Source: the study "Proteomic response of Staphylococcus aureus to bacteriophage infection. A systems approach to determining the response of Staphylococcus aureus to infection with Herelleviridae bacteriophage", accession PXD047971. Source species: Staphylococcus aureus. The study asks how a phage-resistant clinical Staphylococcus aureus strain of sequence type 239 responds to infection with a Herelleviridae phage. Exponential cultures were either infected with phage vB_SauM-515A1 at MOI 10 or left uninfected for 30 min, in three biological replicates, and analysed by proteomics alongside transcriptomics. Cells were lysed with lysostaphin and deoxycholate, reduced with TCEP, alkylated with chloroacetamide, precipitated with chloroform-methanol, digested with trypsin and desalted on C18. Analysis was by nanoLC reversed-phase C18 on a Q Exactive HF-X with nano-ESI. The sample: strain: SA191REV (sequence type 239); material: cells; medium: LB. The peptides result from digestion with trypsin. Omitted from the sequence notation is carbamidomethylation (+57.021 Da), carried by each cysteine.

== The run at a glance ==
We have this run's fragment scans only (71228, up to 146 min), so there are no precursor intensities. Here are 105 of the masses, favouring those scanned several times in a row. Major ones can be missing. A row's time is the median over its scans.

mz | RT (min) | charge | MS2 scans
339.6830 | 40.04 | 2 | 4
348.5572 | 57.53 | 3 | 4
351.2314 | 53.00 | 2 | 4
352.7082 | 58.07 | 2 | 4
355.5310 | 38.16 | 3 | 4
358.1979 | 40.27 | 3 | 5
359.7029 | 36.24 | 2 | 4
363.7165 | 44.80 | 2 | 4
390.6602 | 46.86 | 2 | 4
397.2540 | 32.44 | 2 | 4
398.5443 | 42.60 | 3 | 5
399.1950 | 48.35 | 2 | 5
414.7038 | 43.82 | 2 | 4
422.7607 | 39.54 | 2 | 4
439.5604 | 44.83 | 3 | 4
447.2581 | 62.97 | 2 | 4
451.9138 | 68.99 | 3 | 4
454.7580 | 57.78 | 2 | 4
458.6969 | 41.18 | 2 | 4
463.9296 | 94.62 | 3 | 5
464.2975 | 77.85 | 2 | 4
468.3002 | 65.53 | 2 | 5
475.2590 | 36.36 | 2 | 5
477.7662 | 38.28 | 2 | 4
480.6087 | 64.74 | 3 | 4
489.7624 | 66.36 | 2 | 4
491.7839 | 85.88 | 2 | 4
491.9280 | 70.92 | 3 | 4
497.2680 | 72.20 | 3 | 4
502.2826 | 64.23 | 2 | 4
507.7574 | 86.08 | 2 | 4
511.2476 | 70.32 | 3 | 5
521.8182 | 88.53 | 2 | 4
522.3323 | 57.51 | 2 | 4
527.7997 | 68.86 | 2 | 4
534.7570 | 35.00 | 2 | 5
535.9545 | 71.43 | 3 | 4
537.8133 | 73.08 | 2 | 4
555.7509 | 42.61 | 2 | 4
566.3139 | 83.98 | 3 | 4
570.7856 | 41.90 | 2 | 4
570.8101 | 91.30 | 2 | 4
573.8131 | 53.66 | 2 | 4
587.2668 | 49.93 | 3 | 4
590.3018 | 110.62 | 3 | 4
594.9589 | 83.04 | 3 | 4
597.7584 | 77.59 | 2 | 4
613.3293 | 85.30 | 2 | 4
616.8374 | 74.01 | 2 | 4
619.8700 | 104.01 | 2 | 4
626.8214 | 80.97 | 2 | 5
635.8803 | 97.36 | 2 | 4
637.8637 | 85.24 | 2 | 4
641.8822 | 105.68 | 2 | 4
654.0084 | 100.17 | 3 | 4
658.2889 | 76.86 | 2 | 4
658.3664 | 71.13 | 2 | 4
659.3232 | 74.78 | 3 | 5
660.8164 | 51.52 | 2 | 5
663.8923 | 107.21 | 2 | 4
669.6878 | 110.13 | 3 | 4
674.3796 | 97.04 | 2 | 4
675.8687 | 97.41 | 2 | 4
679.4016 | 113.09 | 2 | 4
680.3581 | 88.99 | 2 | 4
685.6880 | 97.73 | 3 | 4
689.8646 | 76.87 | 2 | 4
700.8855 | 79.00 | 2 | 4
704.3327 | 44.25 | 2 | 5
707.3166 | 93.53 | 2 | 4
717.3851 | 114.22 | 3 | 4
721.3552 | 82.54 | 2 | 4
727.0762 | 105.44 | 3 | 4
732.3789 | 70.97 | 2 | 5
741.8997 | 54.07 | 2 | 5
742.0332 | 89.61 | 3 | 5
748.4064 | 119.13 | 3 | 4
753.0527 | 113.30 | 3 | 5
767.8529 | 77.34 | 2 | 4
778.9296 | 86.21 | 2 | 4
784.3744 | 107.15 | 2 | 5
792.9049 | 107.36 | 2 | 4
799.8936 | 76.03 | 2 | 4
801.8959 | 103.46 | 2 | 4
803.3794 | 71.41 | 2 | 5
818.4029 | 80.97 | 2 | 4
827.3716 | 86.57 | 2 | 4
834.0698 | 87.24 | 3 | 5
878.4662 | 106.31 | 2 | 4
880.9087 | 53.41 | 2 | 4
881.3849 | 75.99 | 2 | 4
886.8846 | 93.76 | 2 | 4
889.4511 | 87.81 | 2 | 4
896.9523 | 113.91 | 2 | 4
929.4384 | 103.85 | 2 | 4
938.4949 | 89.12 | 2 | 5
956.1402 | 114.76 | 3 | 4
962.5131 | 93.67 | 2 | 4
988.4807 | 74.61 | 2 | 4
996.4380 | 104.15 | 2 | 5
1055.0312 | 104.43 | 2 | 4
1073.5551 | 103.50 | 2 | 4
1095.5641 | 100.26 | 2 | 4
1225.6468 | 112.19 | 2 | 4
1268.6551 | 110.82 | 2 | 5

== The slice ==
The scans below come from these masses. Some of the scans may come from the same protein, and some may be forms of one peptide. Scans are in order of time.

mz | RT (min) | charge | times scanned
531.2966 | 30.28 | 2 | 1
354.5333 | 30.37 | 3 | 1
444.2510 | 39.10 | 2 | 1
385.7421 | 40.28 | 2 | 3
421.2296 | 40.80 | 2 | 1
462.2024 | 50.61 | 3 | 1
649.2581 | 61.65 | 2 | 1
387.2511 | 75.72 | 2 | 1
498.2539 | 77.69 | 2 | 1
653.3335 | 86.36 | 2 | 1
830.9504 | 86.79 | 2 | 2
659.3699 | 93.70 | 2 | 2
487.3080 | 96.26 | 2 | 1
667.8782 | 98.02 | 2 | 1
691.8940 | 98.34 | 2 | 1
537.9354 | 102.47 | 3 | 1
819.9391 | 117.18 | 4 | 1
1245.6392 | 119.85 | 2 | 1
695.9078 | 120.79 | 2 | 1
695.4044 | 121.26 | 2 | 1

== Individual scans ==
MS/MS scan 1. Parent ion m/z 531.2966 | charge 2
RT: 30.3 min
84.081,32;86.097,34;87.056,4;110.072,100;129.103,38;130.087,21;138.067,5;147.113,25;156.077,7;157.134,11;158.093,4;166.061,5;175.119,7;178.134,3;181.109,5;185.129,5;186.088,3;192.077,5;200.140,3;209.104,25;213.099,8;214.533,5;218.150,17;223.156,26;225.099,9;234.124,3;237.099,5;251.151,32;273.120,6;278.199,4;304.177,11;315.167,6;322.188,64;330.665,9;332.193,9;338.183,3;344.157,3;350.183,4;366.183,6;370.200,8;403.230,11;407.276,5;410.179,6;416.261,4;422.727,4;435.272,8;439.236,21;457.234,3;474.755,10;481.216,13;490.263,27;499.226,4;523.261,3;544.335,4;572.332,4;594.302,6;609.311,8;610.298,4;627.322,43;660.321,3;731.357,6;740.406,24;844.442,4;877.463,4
Matched peaks: 84.081 is imm(K-NH3), 86.097 is imm(L/I), 87.056 is imm(N), 110.072 is imm(H), 129.103 is y1-H2O, 130.087 is y1-NH3, 147.113 is y1, 157.134 is a2, 158.093 is int AN-CO, 181.109 is int AH-CO, 185.129 is b2, 186.088 is int AN, 200.140 is y2-H2O, 209.104 is int AH, 218.150 is y2, 223.156 is int HL-CO, 225.099 is int HS, 251.151 is int HL, 273.120 is int SAN, 304.177 is b3-H2O, 315.167 is y3-NH3, 322.188 is b3, 332.193 is y3, 338.183 is int LHS, 344.157 is int SANA, 403.230 is y4, 407.276 is a4, 410.179 is int HSAN, 422.727 is b8²⁺, 435.272 is b4, 439.236 is y8²⁺, 474.755 is y9²⁺, 490.263 is y5, 544.335 is a5, 572.332 is b5, 609.311 is y6-H2O, 610.298 is y6-NH3, 627.322 is y6, 740.406 is y7, 844.442 is b8, 877.463 is y8
Proposed sequence: IAHLHSANAK (0.99)

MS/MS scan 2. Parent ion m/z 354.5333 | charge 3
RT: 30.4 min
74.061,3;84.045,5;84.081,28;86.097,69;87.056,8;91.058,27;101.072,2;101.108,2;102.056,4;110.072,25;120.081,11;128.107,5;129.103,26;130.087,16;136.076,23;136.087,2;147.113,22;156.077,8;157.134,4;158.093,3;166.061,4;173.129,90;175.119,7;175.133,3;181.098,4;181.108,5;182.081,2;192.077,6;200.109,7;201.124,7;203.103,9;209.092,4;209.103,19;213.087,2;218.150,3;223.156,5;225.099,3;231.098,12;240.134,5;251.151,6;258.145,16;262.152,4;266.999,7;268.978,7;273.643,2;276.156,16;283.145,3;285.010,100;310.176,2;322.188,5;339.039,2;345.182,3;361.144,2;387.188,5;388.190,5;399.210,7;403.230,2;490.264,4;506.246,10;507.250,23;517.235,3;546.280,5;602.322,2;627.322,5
Same neutral mass as scan 1, in a different charge state and at about the same time. Shared peaks include scan 1's b3, y1, y2, y4, y5 and y6.
Matched peaks: 74.061 is y1²⁺, 84.081 is imm(K-NH3), 86.097 is imm(L/I), 87.056 is imm(N), 101.108 is imm(K), 110.072 is imm(H), 129.103 is y1-H2O, 130.087 is y1-NH3, 147.113 is y1, 157.134 is a2, 201.124 is y2-NH3, 218.150 is y2, 322.188 is b3, 403.230 is y4, 490.264 is y5, 627.322 is y6
Proposed sequence: IAHLHSANAK (0.99)

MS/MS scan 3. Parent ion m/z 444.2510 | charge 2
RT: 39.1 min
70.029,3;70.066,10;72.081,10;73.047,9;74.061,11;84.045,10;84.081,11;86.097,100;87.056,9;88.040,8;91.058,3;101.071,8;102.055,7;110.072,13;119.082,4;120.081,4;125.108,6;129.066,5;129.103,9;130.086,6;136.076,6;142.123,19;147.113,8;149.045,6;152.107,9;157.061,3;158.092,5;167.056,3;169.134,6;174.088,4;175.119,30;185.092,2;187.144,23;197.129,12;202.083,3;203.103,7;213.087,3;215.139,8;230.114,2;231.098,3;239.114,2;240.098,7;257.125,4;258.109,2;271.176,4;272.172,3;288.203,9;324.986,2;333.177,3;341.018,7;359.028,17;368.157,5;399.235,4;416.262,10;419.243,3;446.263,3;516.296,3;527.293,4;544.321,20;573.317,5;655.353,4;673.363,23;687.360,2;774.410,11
Matched peaks: 74.061 is imm(T), 84.045 is imm(E-H2O), 86.097 is imm(L/I), 101.071 is imm(Q), 102.055 is imm(E), 158.092 is y1-NH3, 175.119 is y1, 187.144 is a2, 197.129 is b2-H2O, 203.103 is int TE-CO, 213.087 is int TE-H2O, 215.139 is b2, 230.114 is int EQ-CO, 231.098 is int TE, 240.098 is int EQ-H2O, 257.125 is int QQ, 258.109 is int EQ, 271.176 is y2-NH3, 288.203 is y2, 399.235 is y3-NH3, 416.262 is y3, 527.293 is y4-NH3, 544.321 is y4, 655.353 is y5-H2O, 673.363 is y5, 774.410 is y6
Proposed sequence: LTEQQIR (0.99)

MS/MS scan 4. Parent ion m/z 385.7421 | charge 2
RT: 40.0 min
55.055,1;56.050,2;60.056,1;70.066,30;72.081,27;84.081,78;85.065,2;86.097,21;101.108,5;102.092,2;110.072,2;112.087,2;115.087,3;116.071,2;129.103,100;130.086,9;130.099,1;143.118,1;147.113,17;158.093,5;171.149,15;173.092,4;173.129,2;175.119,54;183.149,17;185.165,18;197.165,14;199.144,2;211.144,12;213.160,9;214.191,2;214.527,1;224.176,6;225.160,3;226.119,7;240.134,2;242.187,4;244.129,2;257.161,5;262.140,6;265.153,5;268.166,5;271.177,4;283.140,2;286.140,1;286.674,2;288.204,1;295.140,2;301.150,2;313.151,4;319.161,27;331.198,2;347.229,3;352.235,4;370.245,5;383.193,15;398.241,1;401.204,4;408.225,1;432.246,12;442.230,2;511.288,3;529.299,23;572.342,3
Matched peaks: 70.066 is imm(P), 84.081 is imm(K-NH3), 86.097 is imm(L/I), 101.108 is a1, 129.103 is y1-H2O, 130.086 is y1-NH3, 147.113 is y1, 214.191 is a2, 224.176 is b2-H2O, 225.160 is b2-NH3, 242.187 is b2, 244.129 is y2-H2O, 262.140 is y2, 265.153 is y5²⁺, 268.166 is int PLG, 286.140 is int LGD, 301.150 is y3-H2O, 319.161 is y3, 383.193 is int PLGD, 432.246 is y4, 511.288 is y5-H2O, 529.299 is y5
Proposed sequence: KLPLGDK (0.90)

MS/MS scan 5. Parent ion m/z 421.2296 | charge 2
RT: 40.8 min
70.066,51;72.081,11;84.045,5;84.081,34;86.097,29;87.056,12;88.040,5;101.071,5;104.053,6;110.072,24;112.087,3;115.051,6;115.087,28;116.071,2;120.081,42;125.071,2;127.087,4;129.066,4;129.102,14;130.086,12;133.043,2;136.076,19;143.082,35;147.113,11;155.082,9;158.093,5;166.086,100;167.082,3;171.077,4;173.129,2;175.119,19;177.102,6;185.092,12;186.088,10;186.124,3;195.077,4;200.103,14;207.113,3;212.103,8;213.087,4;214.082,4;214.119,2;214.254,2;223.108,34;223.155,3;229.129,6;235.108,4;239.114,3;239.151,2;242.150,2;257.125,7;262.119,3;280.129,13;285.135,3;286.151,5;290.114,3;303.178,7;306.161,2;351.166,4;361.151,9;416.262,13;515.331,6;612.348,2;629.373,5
Matched peaks: 70.066 is imm(P), 72.081 is imm(V), 84.045 is imm(Q-NH3), 86.097 is imm(L/I), 87.056 is imm(N), 88.040 is a1, 101.071 is imm(Q), 112.087 is imm(R-NH3), 158.093 is y1-NH3, 175.119 is y1, 185.092 is a2, 195.077 is b2-H2O, 213.087 is b2, 286.151 is y2-NH3, 303.178 is y2, 416.262 is y3, 515.331 is y4, 612.348 is y5-NH3, 629.373 is y5
Proposed sequence: DPNVIQR (0.99)

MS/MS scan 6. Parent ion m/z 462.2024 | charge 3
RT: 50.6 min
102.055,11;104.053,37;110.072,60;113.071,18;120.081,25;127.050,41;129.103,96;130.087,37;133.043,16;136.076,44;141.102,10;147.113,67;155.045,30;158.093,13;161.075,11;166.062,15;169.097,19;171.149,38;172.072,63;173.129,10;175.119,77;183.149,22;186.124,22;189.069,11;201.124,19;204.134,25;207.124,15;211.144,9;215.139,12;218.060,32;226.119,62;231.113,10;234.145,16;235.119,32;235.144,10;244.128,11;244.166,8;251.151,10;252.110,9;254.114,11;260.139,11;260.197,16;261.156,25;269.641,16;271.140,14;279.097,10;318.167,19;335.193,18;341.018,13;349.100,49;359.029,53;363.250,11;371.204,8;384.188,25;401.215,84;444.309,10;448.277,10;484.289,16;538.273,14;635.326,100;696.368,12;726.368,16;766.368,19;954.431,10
Matched peaks: 102.055 is imm(E), 104.053 is imm(M), 110.072 is imm(H), 133.043 is imm(C(cam)), 155.045 is b2-NH3, 158.093 is y1-NH3, 172.072 is b2, 175.119 is y1, 254.114 is b3-NH3, 269.641 is y4²⁺, 271.140 is b3, 318.167 is y5²⁺, 349.100 is int CGM, 384.188 is y3-NH3, 401.215 is y3, 538.273 is y4, 635.326 is y5, 766.368 is y6, 954.431 is y8
Proposed sequence: GNVCGMMPHPER (0.99)

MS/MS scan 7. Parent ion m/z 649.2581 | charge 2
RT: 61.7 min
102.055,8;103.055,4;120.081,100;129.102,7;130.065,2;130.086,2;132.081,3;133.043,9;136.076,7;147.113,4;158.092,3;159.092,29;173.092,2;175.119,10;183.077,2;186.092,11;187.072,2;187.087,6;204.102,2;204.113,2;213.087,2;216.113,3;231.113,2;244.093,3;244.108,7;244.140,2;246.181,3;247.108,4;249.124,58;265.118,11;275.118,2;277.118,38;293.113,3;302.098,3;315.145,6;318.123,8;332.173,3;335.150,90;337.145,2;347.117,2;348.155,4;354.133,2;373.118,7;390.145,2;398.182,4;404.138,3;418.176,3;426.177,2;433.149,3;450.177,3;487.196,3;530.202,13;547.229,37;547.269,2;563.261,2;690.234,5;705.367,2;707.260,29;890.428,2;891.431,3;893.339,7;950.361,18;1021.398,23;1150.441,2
Matched peaks: 102.055 is imm(E), 120.081 is imm(F), 133.043 is imm(C(cam)), 158.092 is y1-NH3, 159.092 is imm(W), 175.119 is y1, 213.087 is int PD, 216.113 is int GW-CO, 244.108 is int GW, 249.124 is a2, 277.118 is b2, 315.145 is int AGW, 318.123 is y2-NH3, 335.150 is y2, 347.117 is int WC, 348.155 is b3, 354.133 is y5²⁺, 373.118 is int CPD, 404.138 is int GWC, 433.149 is y3-NH3, 450.177 is y3, 530.202 is y4-NH3, 547.229 is y4, 690.234 is y5-NH3, 707.260 is y5, 893.339 is y6, 950.361 is y7, 1021.398 is y8, 1150.441 is y9
Proposed sequence: FEAGWCPDCR (0.99)

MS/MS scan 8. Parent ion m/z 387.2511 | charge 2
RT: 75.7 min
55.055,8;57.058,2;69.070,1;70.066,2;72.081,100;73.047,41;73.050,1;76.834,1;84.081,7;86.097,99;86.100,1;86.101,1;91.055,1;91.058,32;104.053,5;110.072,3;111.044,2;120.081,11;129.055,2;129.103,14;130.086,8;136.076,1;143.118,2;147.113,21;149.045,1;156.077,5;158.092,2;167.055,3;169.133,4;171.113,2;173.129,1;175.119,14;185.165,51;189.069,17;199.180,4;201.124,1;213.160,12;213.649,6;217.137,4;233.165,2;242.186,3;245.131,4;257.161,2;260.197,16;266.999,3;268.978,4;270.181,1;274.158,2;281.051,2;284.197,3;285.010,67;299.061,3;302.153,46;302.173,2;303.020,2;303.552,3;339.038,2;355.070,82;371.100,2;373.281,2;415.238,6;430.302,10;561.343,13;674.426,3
Matched peaks: 72.081 is imm(V), 84.081 is imm(K-NH3), 86.097 is imm(L/I), 104.053 is imm(M), 129.103 is y1-H2O, 130.086 is y1-NH3, 143.118 is int GL-CO, 147.113 is y1, 171.113 is int GL, 185.165 is a2, 189.069 is int MG, 213.160 is b2, 217.137 is int LM-CO, 242.186 is y2-H2O, 245.131 is int LM, 260.197 is y2, 284.197 is int GLI, 302.153 is int LMG, 373.281 is y3, 415.238 is int LMGL, 430.302 is y4, 561.343 is y5, 674.426 is y6
Proposed sequence: VLMGLIK (0.95)

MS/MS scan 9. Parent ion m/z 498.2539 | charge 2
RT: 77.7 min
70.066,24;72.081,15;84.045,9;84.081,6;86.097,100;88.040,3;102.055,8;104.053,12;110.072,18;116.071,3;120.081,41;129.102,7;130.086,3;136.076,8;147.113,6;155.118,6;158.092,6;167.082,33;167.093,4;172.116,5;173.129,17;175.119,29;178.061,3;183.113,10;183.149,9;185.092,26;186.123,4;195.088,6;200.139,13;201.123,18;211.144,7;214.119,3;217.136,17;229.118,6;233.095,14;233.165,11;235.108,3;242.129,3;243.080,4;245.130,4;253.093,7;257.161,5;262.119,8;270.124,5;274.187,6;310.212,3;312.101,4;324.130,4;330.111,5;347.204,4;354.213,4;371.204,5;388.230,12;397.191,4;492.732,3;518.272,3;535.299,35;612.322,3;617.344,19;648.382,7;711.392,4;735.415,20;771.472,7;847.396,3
Matched peaks: 72.081 is imm(V), 84.045 is imm(E-H2O), 86.097 is imm(L/I), 102.055 is a1, 104.053 is imm(M), 120.081 is imm(F), 158.092 is y1-NH3, 173.129 is int SL-CO, 175.119 is y1, 183.113 is int SL-H2O, 186.123 is int NV-CO, 201.123 is int SL, 214.119 is int NV, 233.095 is a2, 243.080 is b2-H2O, 257.161 is y2-NH3, 262.119 is int FN, 274.187 is y2, 330.111 is b3-H2O, 371.204 is y3-NH3, 388.230 is y3, 518.272 is y4-NH3, 535.299 is y4, 648.382 is y5, 735.415 is y6
Proposed sequence: EMSLFNVR (0.99)

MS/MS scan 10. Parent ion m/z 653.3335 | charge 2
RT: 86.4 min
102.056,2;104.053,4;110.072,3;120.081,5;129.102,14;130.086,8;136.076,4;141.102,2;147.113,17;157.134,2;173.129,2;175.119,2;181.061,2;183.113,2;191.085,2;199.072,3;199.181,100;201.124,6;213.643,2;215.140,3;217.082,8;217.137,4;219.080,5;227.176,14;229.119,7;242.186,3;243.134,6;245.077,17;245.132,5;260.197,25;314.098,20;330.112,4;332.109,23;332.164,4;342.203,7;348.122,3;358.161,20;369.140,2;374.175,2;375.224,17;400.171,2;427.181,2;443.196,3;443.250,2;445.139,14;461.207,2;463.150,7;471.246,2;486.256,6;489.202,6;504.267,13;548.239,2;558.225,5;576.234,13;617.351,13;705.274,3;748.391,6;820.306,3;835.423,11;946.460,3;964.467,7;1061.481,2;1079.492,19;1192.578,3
Matched peaks: 102.056 is imm(E), 104.053 is imm(M), 129.102 is y1-H2O, 130.086 is y1-NH3, 147.113 is y1, 191.085 is int SM-CO, 199.072 is int ES-H2O, 199.181 is a2, 201.124 is int ID-CO, 215.140 is int LE-CO, 217.082 is int ES, 217.137 is int ML-CO, 219.080 is int SM, 227.176 is b2, 229.119 is int ID, 242.186 is y2-H2O, 243.134 is int LE, 245.077 is int DE, 245.132 is int ML, 260.197 is y2, 314.098 is int DES-H2O, 330.112 is int ESM-H2O, 332.109 is int DES, 332.164 is int SML, 342.203 is b3, 348.122 is int ESM, 358.161 is int IDE, 374.175 is int MLE, 375.224 is y3, 443.250 is a4, 461.207 is int ESML, 463.150 is int DESM, 471.246 is b4, 486.256 is y4-H2O, 489.202 is int MLED, 504.267 is y4, 617.351 is y5, 748.391 is y6, 835.423 is y7, 946.460 is y8-H2O, 964.467 is y8, 1061.481 is y9-H2O, 1079.492 is y9, 1192.578 is y10
Proposed sequence: LIDESMLEDLK (0.99)

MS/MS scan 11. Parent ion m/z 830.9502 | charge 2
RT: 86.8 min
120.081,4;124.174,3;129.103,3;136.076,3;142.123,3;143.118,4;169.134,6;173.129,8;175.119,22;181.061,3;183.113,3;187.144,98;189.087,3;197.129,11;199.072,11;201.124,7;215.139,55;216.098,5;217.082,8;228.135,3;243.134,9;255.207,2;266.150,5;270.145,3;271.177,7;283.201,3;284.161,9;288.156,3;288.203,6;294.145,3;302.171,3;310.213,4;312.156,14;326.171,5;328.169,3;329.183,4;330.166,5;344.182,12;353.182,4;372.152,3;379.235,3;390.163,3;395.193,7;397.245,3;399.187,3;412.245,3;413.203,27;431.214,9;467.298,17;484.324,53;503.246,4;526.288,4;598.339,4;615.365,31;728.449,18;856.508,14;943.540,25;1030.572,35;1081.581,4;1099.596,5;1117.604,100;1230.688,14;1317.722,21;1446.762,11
Matched peaks: 173.129 is int SI-CO, 175.119 is y1, 183.113 is int SI-H2O, 187.144 is a2, 189.087 is int ES-CO, 197.129 is b2-H2O, 199.072 is int ES-H2O, 201.124 is int SI, 215.139 is b2, 216.098 is int SQ, 217.082 is int ES, 243.134 is int LE, 270.145 is int SIS-H2O, 271.177 is y2-NH3, 288.156 is int SIS, 288.203 is y2, 310.213 is int PVI, 312.156 is int LES-H2O, 326.171 is b3-H2O, 328.169 is int MPV, 329.183 is int SQI, 330.166 is int LES, 344.182 is b3, 390.163 is int SSSQ, 413.203 is b4-H2O, 431.214 is b4, 467.298 is y4-NH3, 484.324 is y4, 526.288 is b5-H2O, 598.339 is y5-NH3, 615.365 is y5, 728.449 is y6, 856.508 is y7, 943.540 is y8, 1030.572 is y9, 1099.596 is y10-H2O, 1117.604 is y10, 1230.688 is y11, 1317.722 is y12, 1446.762 is y13
Proposed sequence: TLESISSSQIMPVIR (0.99)

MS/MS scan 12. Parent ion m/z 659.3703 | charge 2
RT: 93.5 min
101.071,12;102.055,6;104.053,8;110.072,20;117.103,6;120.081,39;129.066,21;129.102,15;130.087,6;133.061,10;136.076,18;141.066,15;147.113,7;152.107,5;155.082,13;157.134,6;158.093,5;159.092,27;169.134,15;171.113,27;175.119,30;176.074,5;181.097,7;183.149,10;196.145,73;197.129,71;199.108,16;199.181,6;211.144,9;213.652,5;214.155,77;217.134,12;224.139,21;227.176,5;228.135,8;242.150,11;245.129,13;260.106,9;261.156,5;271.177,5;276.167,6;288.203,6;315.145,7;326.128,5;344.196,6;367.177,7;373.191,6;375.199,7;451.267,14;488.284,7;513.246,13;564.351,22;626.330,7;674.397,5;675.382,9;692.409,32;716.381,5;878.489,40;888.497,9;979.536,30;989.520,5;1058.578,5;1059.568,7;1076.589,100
Matched peaks: 101.071 is a1, 136.076 is imm(Y), 158.093 is y1-NH3, 159.092 is imm(W), 171.113 is int PT-CO, 175.119 is y1, 181.097 is int PT-H2O, 183.149 is int LP-CO, 199.108 is int PT, 211.144 is int LP, 214.155 is a2, 224.139 is b2-H2O, 242.150 is b2, 271.177 is y2-NH3, 288.203 is y2, 315.145 is int WQ, 451.267 is y3, 513.246 is int PTWQ, 564.351 is y4, 626.330 is b5, 675.382 is y5-NH3, 692.409 is y5, 878.489 is y6, 979.536 is y7, 1058.578 is y8-H2O, 1059.568 is y8-NH3, 1076.589 is y8
Proposed sequence: QLPTWQLYLR (0.99)

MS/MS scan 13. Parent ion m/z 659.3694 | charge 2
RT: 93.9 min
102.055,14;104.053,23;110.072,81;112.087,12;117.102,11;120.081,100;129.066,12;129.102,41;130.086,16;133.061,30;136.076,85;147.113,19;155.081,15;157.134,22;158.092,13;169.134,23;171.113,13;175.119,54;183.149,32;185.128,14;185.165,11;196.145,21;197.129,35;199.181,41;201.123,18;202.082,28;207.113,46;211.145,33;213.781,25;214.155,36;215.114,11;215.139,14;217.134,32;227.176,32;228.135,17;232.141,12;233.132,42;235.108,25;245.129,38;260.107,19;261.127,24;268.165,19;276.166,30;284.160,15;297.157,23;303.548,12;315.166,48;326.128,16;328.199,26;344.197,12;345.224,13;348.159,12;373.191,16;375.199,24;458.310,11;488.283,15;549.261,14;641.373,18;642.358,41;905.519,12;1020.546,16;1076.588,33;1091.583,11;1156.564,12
Matched peaks: 112.087 is imm(R-NH3), 136.076 is imm(Y), 158.092 is y1-NH3, 175.119 is y1, 214.155 is a2, 1076.588 is y8
Proposed sequence: QLPTWQLYLR (0.60)

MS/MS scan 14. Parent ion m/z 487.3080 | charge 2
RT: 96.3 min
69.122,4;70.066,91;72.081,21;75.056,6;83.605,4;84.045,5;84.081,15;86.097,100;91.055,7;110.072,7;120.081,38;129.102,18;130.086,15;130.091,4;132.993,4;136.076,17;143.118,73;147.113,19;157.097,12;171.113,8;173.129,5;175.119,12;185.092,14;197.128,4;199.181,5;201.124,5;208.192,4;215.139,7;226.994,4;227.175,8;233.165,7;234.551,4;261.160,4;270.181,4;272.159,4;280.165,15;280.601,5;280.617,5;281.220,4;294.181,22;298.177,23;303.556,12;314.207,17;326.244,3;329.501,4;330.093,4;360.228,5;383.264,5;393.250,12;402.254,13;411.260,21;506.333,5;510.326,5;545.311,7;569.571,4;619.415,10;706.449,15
Matched peaks: 70.066 is imm(P), 72.081 is imm(V), 84.081 is imm(K-NH3), 86.097 is imm(L/I), 120.081 is imm(F), 129.102 is y1-H2O, 130.086 is y1-NH3, 143.118 is a2, 147.113 is y1, 157.097 is int PS-CO, 171.113 is b2, 173.129 is int SL-CO, 185.092 is int PS, 199.181 is int LL-CO, 201.124 is int SL, 227.175 is int LL, 280.165 is int IPS-H2O, 294.181 is y2, 298.177 is int IPS, 314.207 is int SLL, 326.244 is int LLV, 360.228 is int LVF, 393.250 is y3, 402.254 is y7²⁺, 411.260 is int IPSL, 506.333 is y4, 510.326 is int PSLLV, 619.415 is y5, 706.449 is y6
Proposed sequence: GIPSLLVFK (0.99)

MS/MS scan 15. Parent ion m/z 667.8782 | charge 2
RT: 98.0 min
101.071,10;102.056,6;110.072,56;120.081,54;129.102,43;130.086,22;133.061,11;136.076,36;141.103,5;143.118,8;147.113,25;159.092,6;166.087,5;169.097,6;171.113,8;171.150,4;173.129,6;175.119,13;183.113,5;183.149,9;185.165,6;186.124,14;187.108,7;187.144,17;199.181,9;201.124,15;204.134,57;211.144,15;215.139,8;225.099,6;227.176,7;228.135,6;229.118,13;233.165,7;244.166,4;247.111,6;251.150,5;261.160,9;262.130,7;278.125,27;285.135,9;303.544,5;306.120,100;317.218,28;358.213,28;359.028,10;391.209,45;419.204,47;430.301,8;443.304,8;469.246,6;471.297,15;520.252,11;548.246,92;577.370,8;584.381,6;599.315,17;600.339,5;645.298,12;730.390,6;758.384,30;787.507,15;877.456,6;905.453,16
Matched peaks: 101.071 is imm(Q), 102.056 is imm(E), 110.072 is imm(H), 120.081 is imm(F), 129.102 is y1-H2O, 130.086 is y1-NH3, 143.118 is int LG-CO, 147.113 is y1, 171.113 is int LG, 183.149 is int PI-CO, 186.124 is y2-H2O, 187.108 is y2-NH3, 199.181 is int IL-CO, 204.134 is y2, 211.144 is int PI, 227.176 is int IL, 233.165 is int IF-CO, 251.150 is int HL, 261.160 is int IF, 278.125 is a3, 306.120 is b3, 317.218 is y3, 358.213 is int PIF, 391.209 is a4, 419.204 is b4, 430.301 is y4, 471.297 is int PIFI, 520.252 is a5, 548.246 is b5, 577.370 is y5, 584.381 is int PIFIL, 645.298 is b6, 730.390 is a7, 758.384 is b7, 787.507 is y7, 877.456 is a8, 905.453 is b8
Proposed sequence: (pyro)-QGHLEPIFILGK (0.99)

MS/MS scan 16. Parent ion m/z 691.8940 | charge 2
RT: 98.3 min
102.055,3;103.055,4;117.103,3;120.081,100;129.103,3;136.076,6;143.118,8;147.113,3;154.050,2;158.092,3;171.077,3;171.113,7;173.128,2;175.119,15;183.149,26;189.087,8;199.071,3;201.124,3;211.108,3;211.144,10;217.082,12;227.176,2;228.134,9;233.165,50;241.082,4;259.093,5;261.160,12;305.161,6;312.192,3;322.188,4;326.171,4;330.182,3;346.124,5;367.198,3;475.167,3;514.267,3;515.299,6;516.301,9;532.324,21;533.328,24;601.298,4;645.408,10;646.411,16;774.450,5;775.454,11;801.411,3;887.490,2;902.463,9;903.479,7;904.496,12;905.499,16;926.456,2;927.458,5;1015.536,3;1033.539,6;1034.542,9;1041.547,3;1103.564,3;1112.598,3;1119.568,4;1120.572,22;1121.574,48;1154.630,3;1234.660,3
Matched peaks: 120.081 is imm(F), 129.103 is y1-H2O, 136.076 is imm(Y), 143.118 is a2, 147.113 is y1, 171.113 is b2, 312.192 is int PIT, 367.198 is y3, 514.267 is y4, 601.298 is y5, 801.411 is y7, 902.463 is y8, 1015.536 is y9, 1112.598 is y10
Proposed sequence: GLVPITSLSFGYK selected as M+1 (0.90)

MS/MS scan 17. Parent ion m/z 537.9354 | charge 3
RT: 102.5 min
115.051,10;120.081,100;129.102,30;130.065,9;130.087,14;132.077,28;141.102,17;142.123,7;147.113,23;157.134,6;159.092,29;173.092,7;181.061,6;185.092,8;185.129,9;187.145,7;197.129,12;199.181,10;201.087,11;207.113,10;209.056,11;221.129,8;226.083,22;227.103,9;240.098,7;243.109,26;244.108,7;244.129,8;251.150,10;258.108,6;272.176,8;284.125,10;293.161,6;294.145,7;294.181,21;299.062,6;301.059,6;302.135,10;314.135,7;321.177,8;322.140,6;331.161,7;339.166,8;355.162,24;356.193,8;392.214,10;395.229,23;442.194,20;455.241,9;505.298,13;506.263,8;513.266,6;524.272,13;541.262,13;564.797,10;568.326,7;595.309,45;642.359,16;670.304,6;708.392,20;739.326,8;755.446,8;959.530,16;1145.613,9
Matched peaks: 120.081 is imm(F), 129.102 is y1-H2O, 130.087 is y1-NH3, 147.113 is y1, 185.092 is b2, 284.125 is int AET-H2O, 294.181 is y2, 302.135 is int AET, 314.135 is b3, 355.162 is int PEQ, 395.229 is y3, 442.194 is b4, 506.263 is y4-H2O, 513.266 is a5, 524.272 is y4, 541.262 is b5, 595.309 is y5, 670.304 is b6, 708.392 is y6, 739.326 is b7-H2O
Proposed sequence: SPEQVESFLAETFK (0.99)
Likely also present: NQIIWGFLHLASSK, 3+, precursor 538.63. Ions: 243.109 is b2, 321.177 is y3, 356.193 is b3, 392.214 is y4, 505.298 is y5, 642.359 is y6, 755.446 is y7, 959.530 is y9, 1145.613 is y10

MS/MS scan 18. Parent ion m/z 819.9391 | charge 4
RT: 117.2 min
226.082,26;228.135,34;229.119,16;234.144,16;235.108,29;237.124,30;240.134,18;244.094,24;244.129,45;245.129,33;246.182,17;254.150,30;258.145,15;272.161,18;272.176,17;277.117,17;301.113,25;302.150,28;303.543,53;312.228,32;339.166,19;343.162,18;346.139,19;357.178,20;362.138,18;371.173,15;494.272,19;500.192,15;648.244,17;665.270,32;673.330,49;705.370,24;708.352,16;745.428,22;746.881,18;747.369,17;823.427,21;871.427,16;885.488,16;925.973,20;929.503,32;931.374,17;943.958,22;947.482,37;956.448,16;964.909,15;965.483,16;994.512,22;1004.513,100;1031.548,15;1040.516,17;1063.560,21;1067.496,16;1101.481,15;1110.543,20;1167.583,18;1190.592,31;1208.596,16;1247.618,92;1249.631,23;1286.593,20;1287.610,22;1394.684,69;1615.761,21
Matched peaks: no assignments
Proposed sequence: unknown

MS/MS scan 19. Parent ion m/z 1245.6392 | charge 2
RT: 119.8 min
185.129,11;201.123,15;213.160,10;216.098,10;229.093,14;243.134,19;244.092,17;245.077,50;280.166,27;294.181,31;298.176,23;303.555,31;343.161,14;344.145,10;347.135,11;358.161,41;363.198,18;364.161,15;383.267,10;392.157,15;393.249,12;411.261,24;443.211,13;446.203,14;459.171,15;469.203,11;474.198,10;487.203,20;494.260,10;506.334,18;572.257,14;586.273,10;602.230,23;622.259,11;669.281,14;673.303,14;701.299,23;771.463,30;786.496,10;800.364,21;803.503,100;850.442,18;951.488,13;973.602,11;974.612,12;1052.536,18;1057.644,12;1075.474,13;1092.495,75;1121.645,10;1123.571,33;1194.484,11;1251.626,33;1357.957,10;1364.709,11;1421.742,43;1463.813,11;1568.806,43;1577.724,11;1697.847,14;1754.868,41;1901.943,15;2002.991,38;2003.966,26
Compared with scan 14, this peptide measures about 1516.66 Da heavier. The peaks in common include that scan's y2, y3 and y4.
Matched peaks: 245.077 is b2, 280.166 is int IPS-H2O, 294.181 is y2, 298.176 is int IPS, 343.161 is int VEN, 344.145 is int EDV, 358.161 is b3, 393.249 is y3, 411.261 is int IPSL, 443.211 is int EDVV, 487.203 is b4, 506.334 is y4, 602.230 is b5, 673.303 is a6, 701.299 is b6, 800.364 is b7, 803.503 is y7, 973.602 is y9, 974.612 is y9 M+1
Proposed sequence: DELEDVVVENEVM(ox)GIPSLLVFK (0.99)

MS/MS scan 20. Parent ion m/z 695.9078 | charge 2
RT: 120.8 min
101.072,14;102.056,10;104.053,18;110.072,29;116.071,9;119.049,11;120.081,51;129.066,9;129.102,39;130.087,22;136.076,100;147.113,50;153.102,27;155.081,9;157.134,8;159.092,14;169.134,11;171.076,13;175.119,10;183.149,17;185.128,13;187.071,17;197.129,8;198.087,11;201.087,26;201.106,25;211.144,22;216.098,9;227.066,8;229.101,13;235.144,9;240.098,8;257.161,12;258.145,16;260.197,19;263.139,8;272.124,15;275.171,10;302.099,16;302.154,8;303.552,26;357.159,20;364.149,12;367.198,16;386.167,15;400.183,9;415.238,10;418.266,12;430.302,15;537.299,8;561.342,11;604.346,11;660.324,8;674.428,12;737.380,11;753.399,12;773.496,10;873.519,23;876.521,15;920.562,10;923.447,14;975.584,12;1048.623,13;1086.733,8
Matched peaks: 101.072 is imm(Q), 104.053 is imm(M), 120.081 is imm(F), 129.102 is y1-H2O, 130.087 is y1-NH3, 147.113 is y1, 183.149 is a2, 211.144 is b2, 260.197 is y2, 302.154 is int LMG, 357.159 is int PMQ, 415.238 is int LMGL, 430.302 is y4, 561.342 is y5, 674.428 is y6, 773.496 is y7, 920.562 is y8, 1048.623 is y9
Proposed sequence: LPMQFVLMGLIK selected as M+1 (0.99)

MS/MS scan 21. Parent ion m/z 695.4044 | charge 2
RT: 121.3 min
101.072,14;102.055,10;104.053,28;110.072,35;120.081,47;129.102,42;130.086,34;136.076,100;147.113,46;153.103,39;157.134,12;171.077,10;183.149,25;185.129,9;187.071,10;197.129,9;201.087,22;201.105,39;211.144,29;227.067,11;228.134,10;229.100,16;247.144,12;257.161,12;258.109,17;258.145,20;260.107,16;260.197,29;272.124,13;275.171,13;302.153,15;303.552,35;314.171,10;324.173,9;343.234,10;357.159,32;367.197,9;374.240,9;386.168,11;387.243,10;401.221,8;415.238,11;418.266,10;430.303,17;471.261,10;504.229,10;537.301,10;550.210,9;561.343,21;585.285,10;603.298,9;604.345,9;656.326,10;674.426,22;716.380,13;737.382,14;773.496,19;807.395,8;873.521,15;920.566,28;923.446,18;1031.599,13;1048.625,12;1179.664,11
Against scan 8, this peptide measures about 616.31 Da heavier. Recurring here: that scan's y1, y2, y4, y5 and y6.
Matched peaks: 101.072 is imm(Q), 104.053 is imm(M), 120.081 is imm(F), 129.102 is y1-H2O, 130.086 is y1-NH3, 147.113 is y1, 183.149 is a2, 211.144 is b2, 260.197 is y2, 302.153 is int LMG, 324.173 is b3-H2O, 357.159 is int PMQ, 401.221 is int VLMG, 415.238 is int LMGL, 430.303 is y4, 504.229 is int PMQF, 561.343 is y5, 603.298 is int PMQFV, 674.426 is y6, 716.380 is b6, 773.496 is y7, 920.566 is y8, 1031.599 is y9-NH3, 1048.625 is y9, 1179.664 is y10
Proposed sequence: LPMQFVLMGLIK (0.99)
Likely also present: IAEAEAAGADYVGEAEYVQK, 3+, precursor 695.33. Ions: 185.129 is b2, 275.171 is y2, 314.171 is b3, 374.240 is y3, 537.301 is y4, 585.285 is b6, 656.326 is b7, 737.382 is y6, 923.446 is y8

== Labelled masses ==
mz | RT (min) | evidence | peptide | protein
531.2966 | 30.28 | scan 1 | IAHLHSANAK | Thioredoxin (A0A641A6F3)
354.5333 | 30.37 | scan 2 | IAHLHSANAK | Thioredoxin (A0A641A6F3)
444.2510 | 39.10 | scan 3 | LTEQQIR | SAV1743
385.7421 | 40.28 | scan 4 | KLPLGDK | Uncharacterized protein (A0A641A613)
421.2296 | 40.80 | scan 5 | DPNVIQR | SAV1743
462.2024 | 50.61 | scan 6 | GNVCGMMPHPER | purQ
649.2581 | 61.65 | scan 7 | FEAGWCPDCR | Thioredoxin (A0A641A6F3)
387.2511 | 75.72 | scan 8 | VLMGLIK | Uncharacterized protein (A0A641A613)
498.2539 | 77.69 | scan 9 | EMSLFNVR | SAV1743
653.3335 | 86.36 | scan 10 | LIDESMLEDLK | SAV1743
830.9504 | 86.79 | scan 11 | TLESISSSQIMPVIR | SAV1743
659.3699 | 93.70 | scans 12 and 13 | QLPTWQLYLR | Uncharacterized protein (A0A641A613)
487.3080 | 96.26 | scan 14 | GIPSLLVFK | Thioredoxin (A0A641A6F3)
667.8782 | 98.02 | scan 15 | (pyro)-QGHLEPIFILGK | SAV1743
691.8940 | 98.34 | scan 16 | GLVPITSLSFGYK selected as M+1 | SAV1743
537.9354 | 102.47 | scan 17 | SPEQVESFLAETFK | Thioredoxin (A0A641A6F3)
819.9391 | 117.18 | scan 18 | no label | -
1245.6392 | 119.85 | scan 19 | DELEDVVVENEVM(ox)GIPSLLVFK | Thioredoxin (A0A641A6F3)
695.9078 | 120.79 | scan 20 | LPMQFVLMGLIK selected as M+1 | Uncharacterized protein (A0A641A613)
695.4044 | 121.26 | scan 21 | LPMQFVLMGLIK | Uncharacterized protein (A0A641A613)

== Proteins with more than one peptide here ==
- Scans 1, 2, 7, 14, 17 and 19: 5 peptides of Thioredoxin (D7S40_10945, A0A641A6F3). These scans cover residues 24-33, 57-78 and 83-106 of its 106 residues.
- Scans 3, 5, 9, 10, 11, 15 and 16: 7 peptides of UPF0354 protein SAV1743 (SAV1743, Q99TC1). These scans cover residues 78-92, 129-154, 236-260 and 267-273 of its 285 residues.
- Scans 4, 8, 12, 20 and 21: 4 peptides of Uncharacterized protein (D7S40_13380, A0A641A613). These scans cover residues 86-114 of its 116 residues. Scan 13 may belong here too.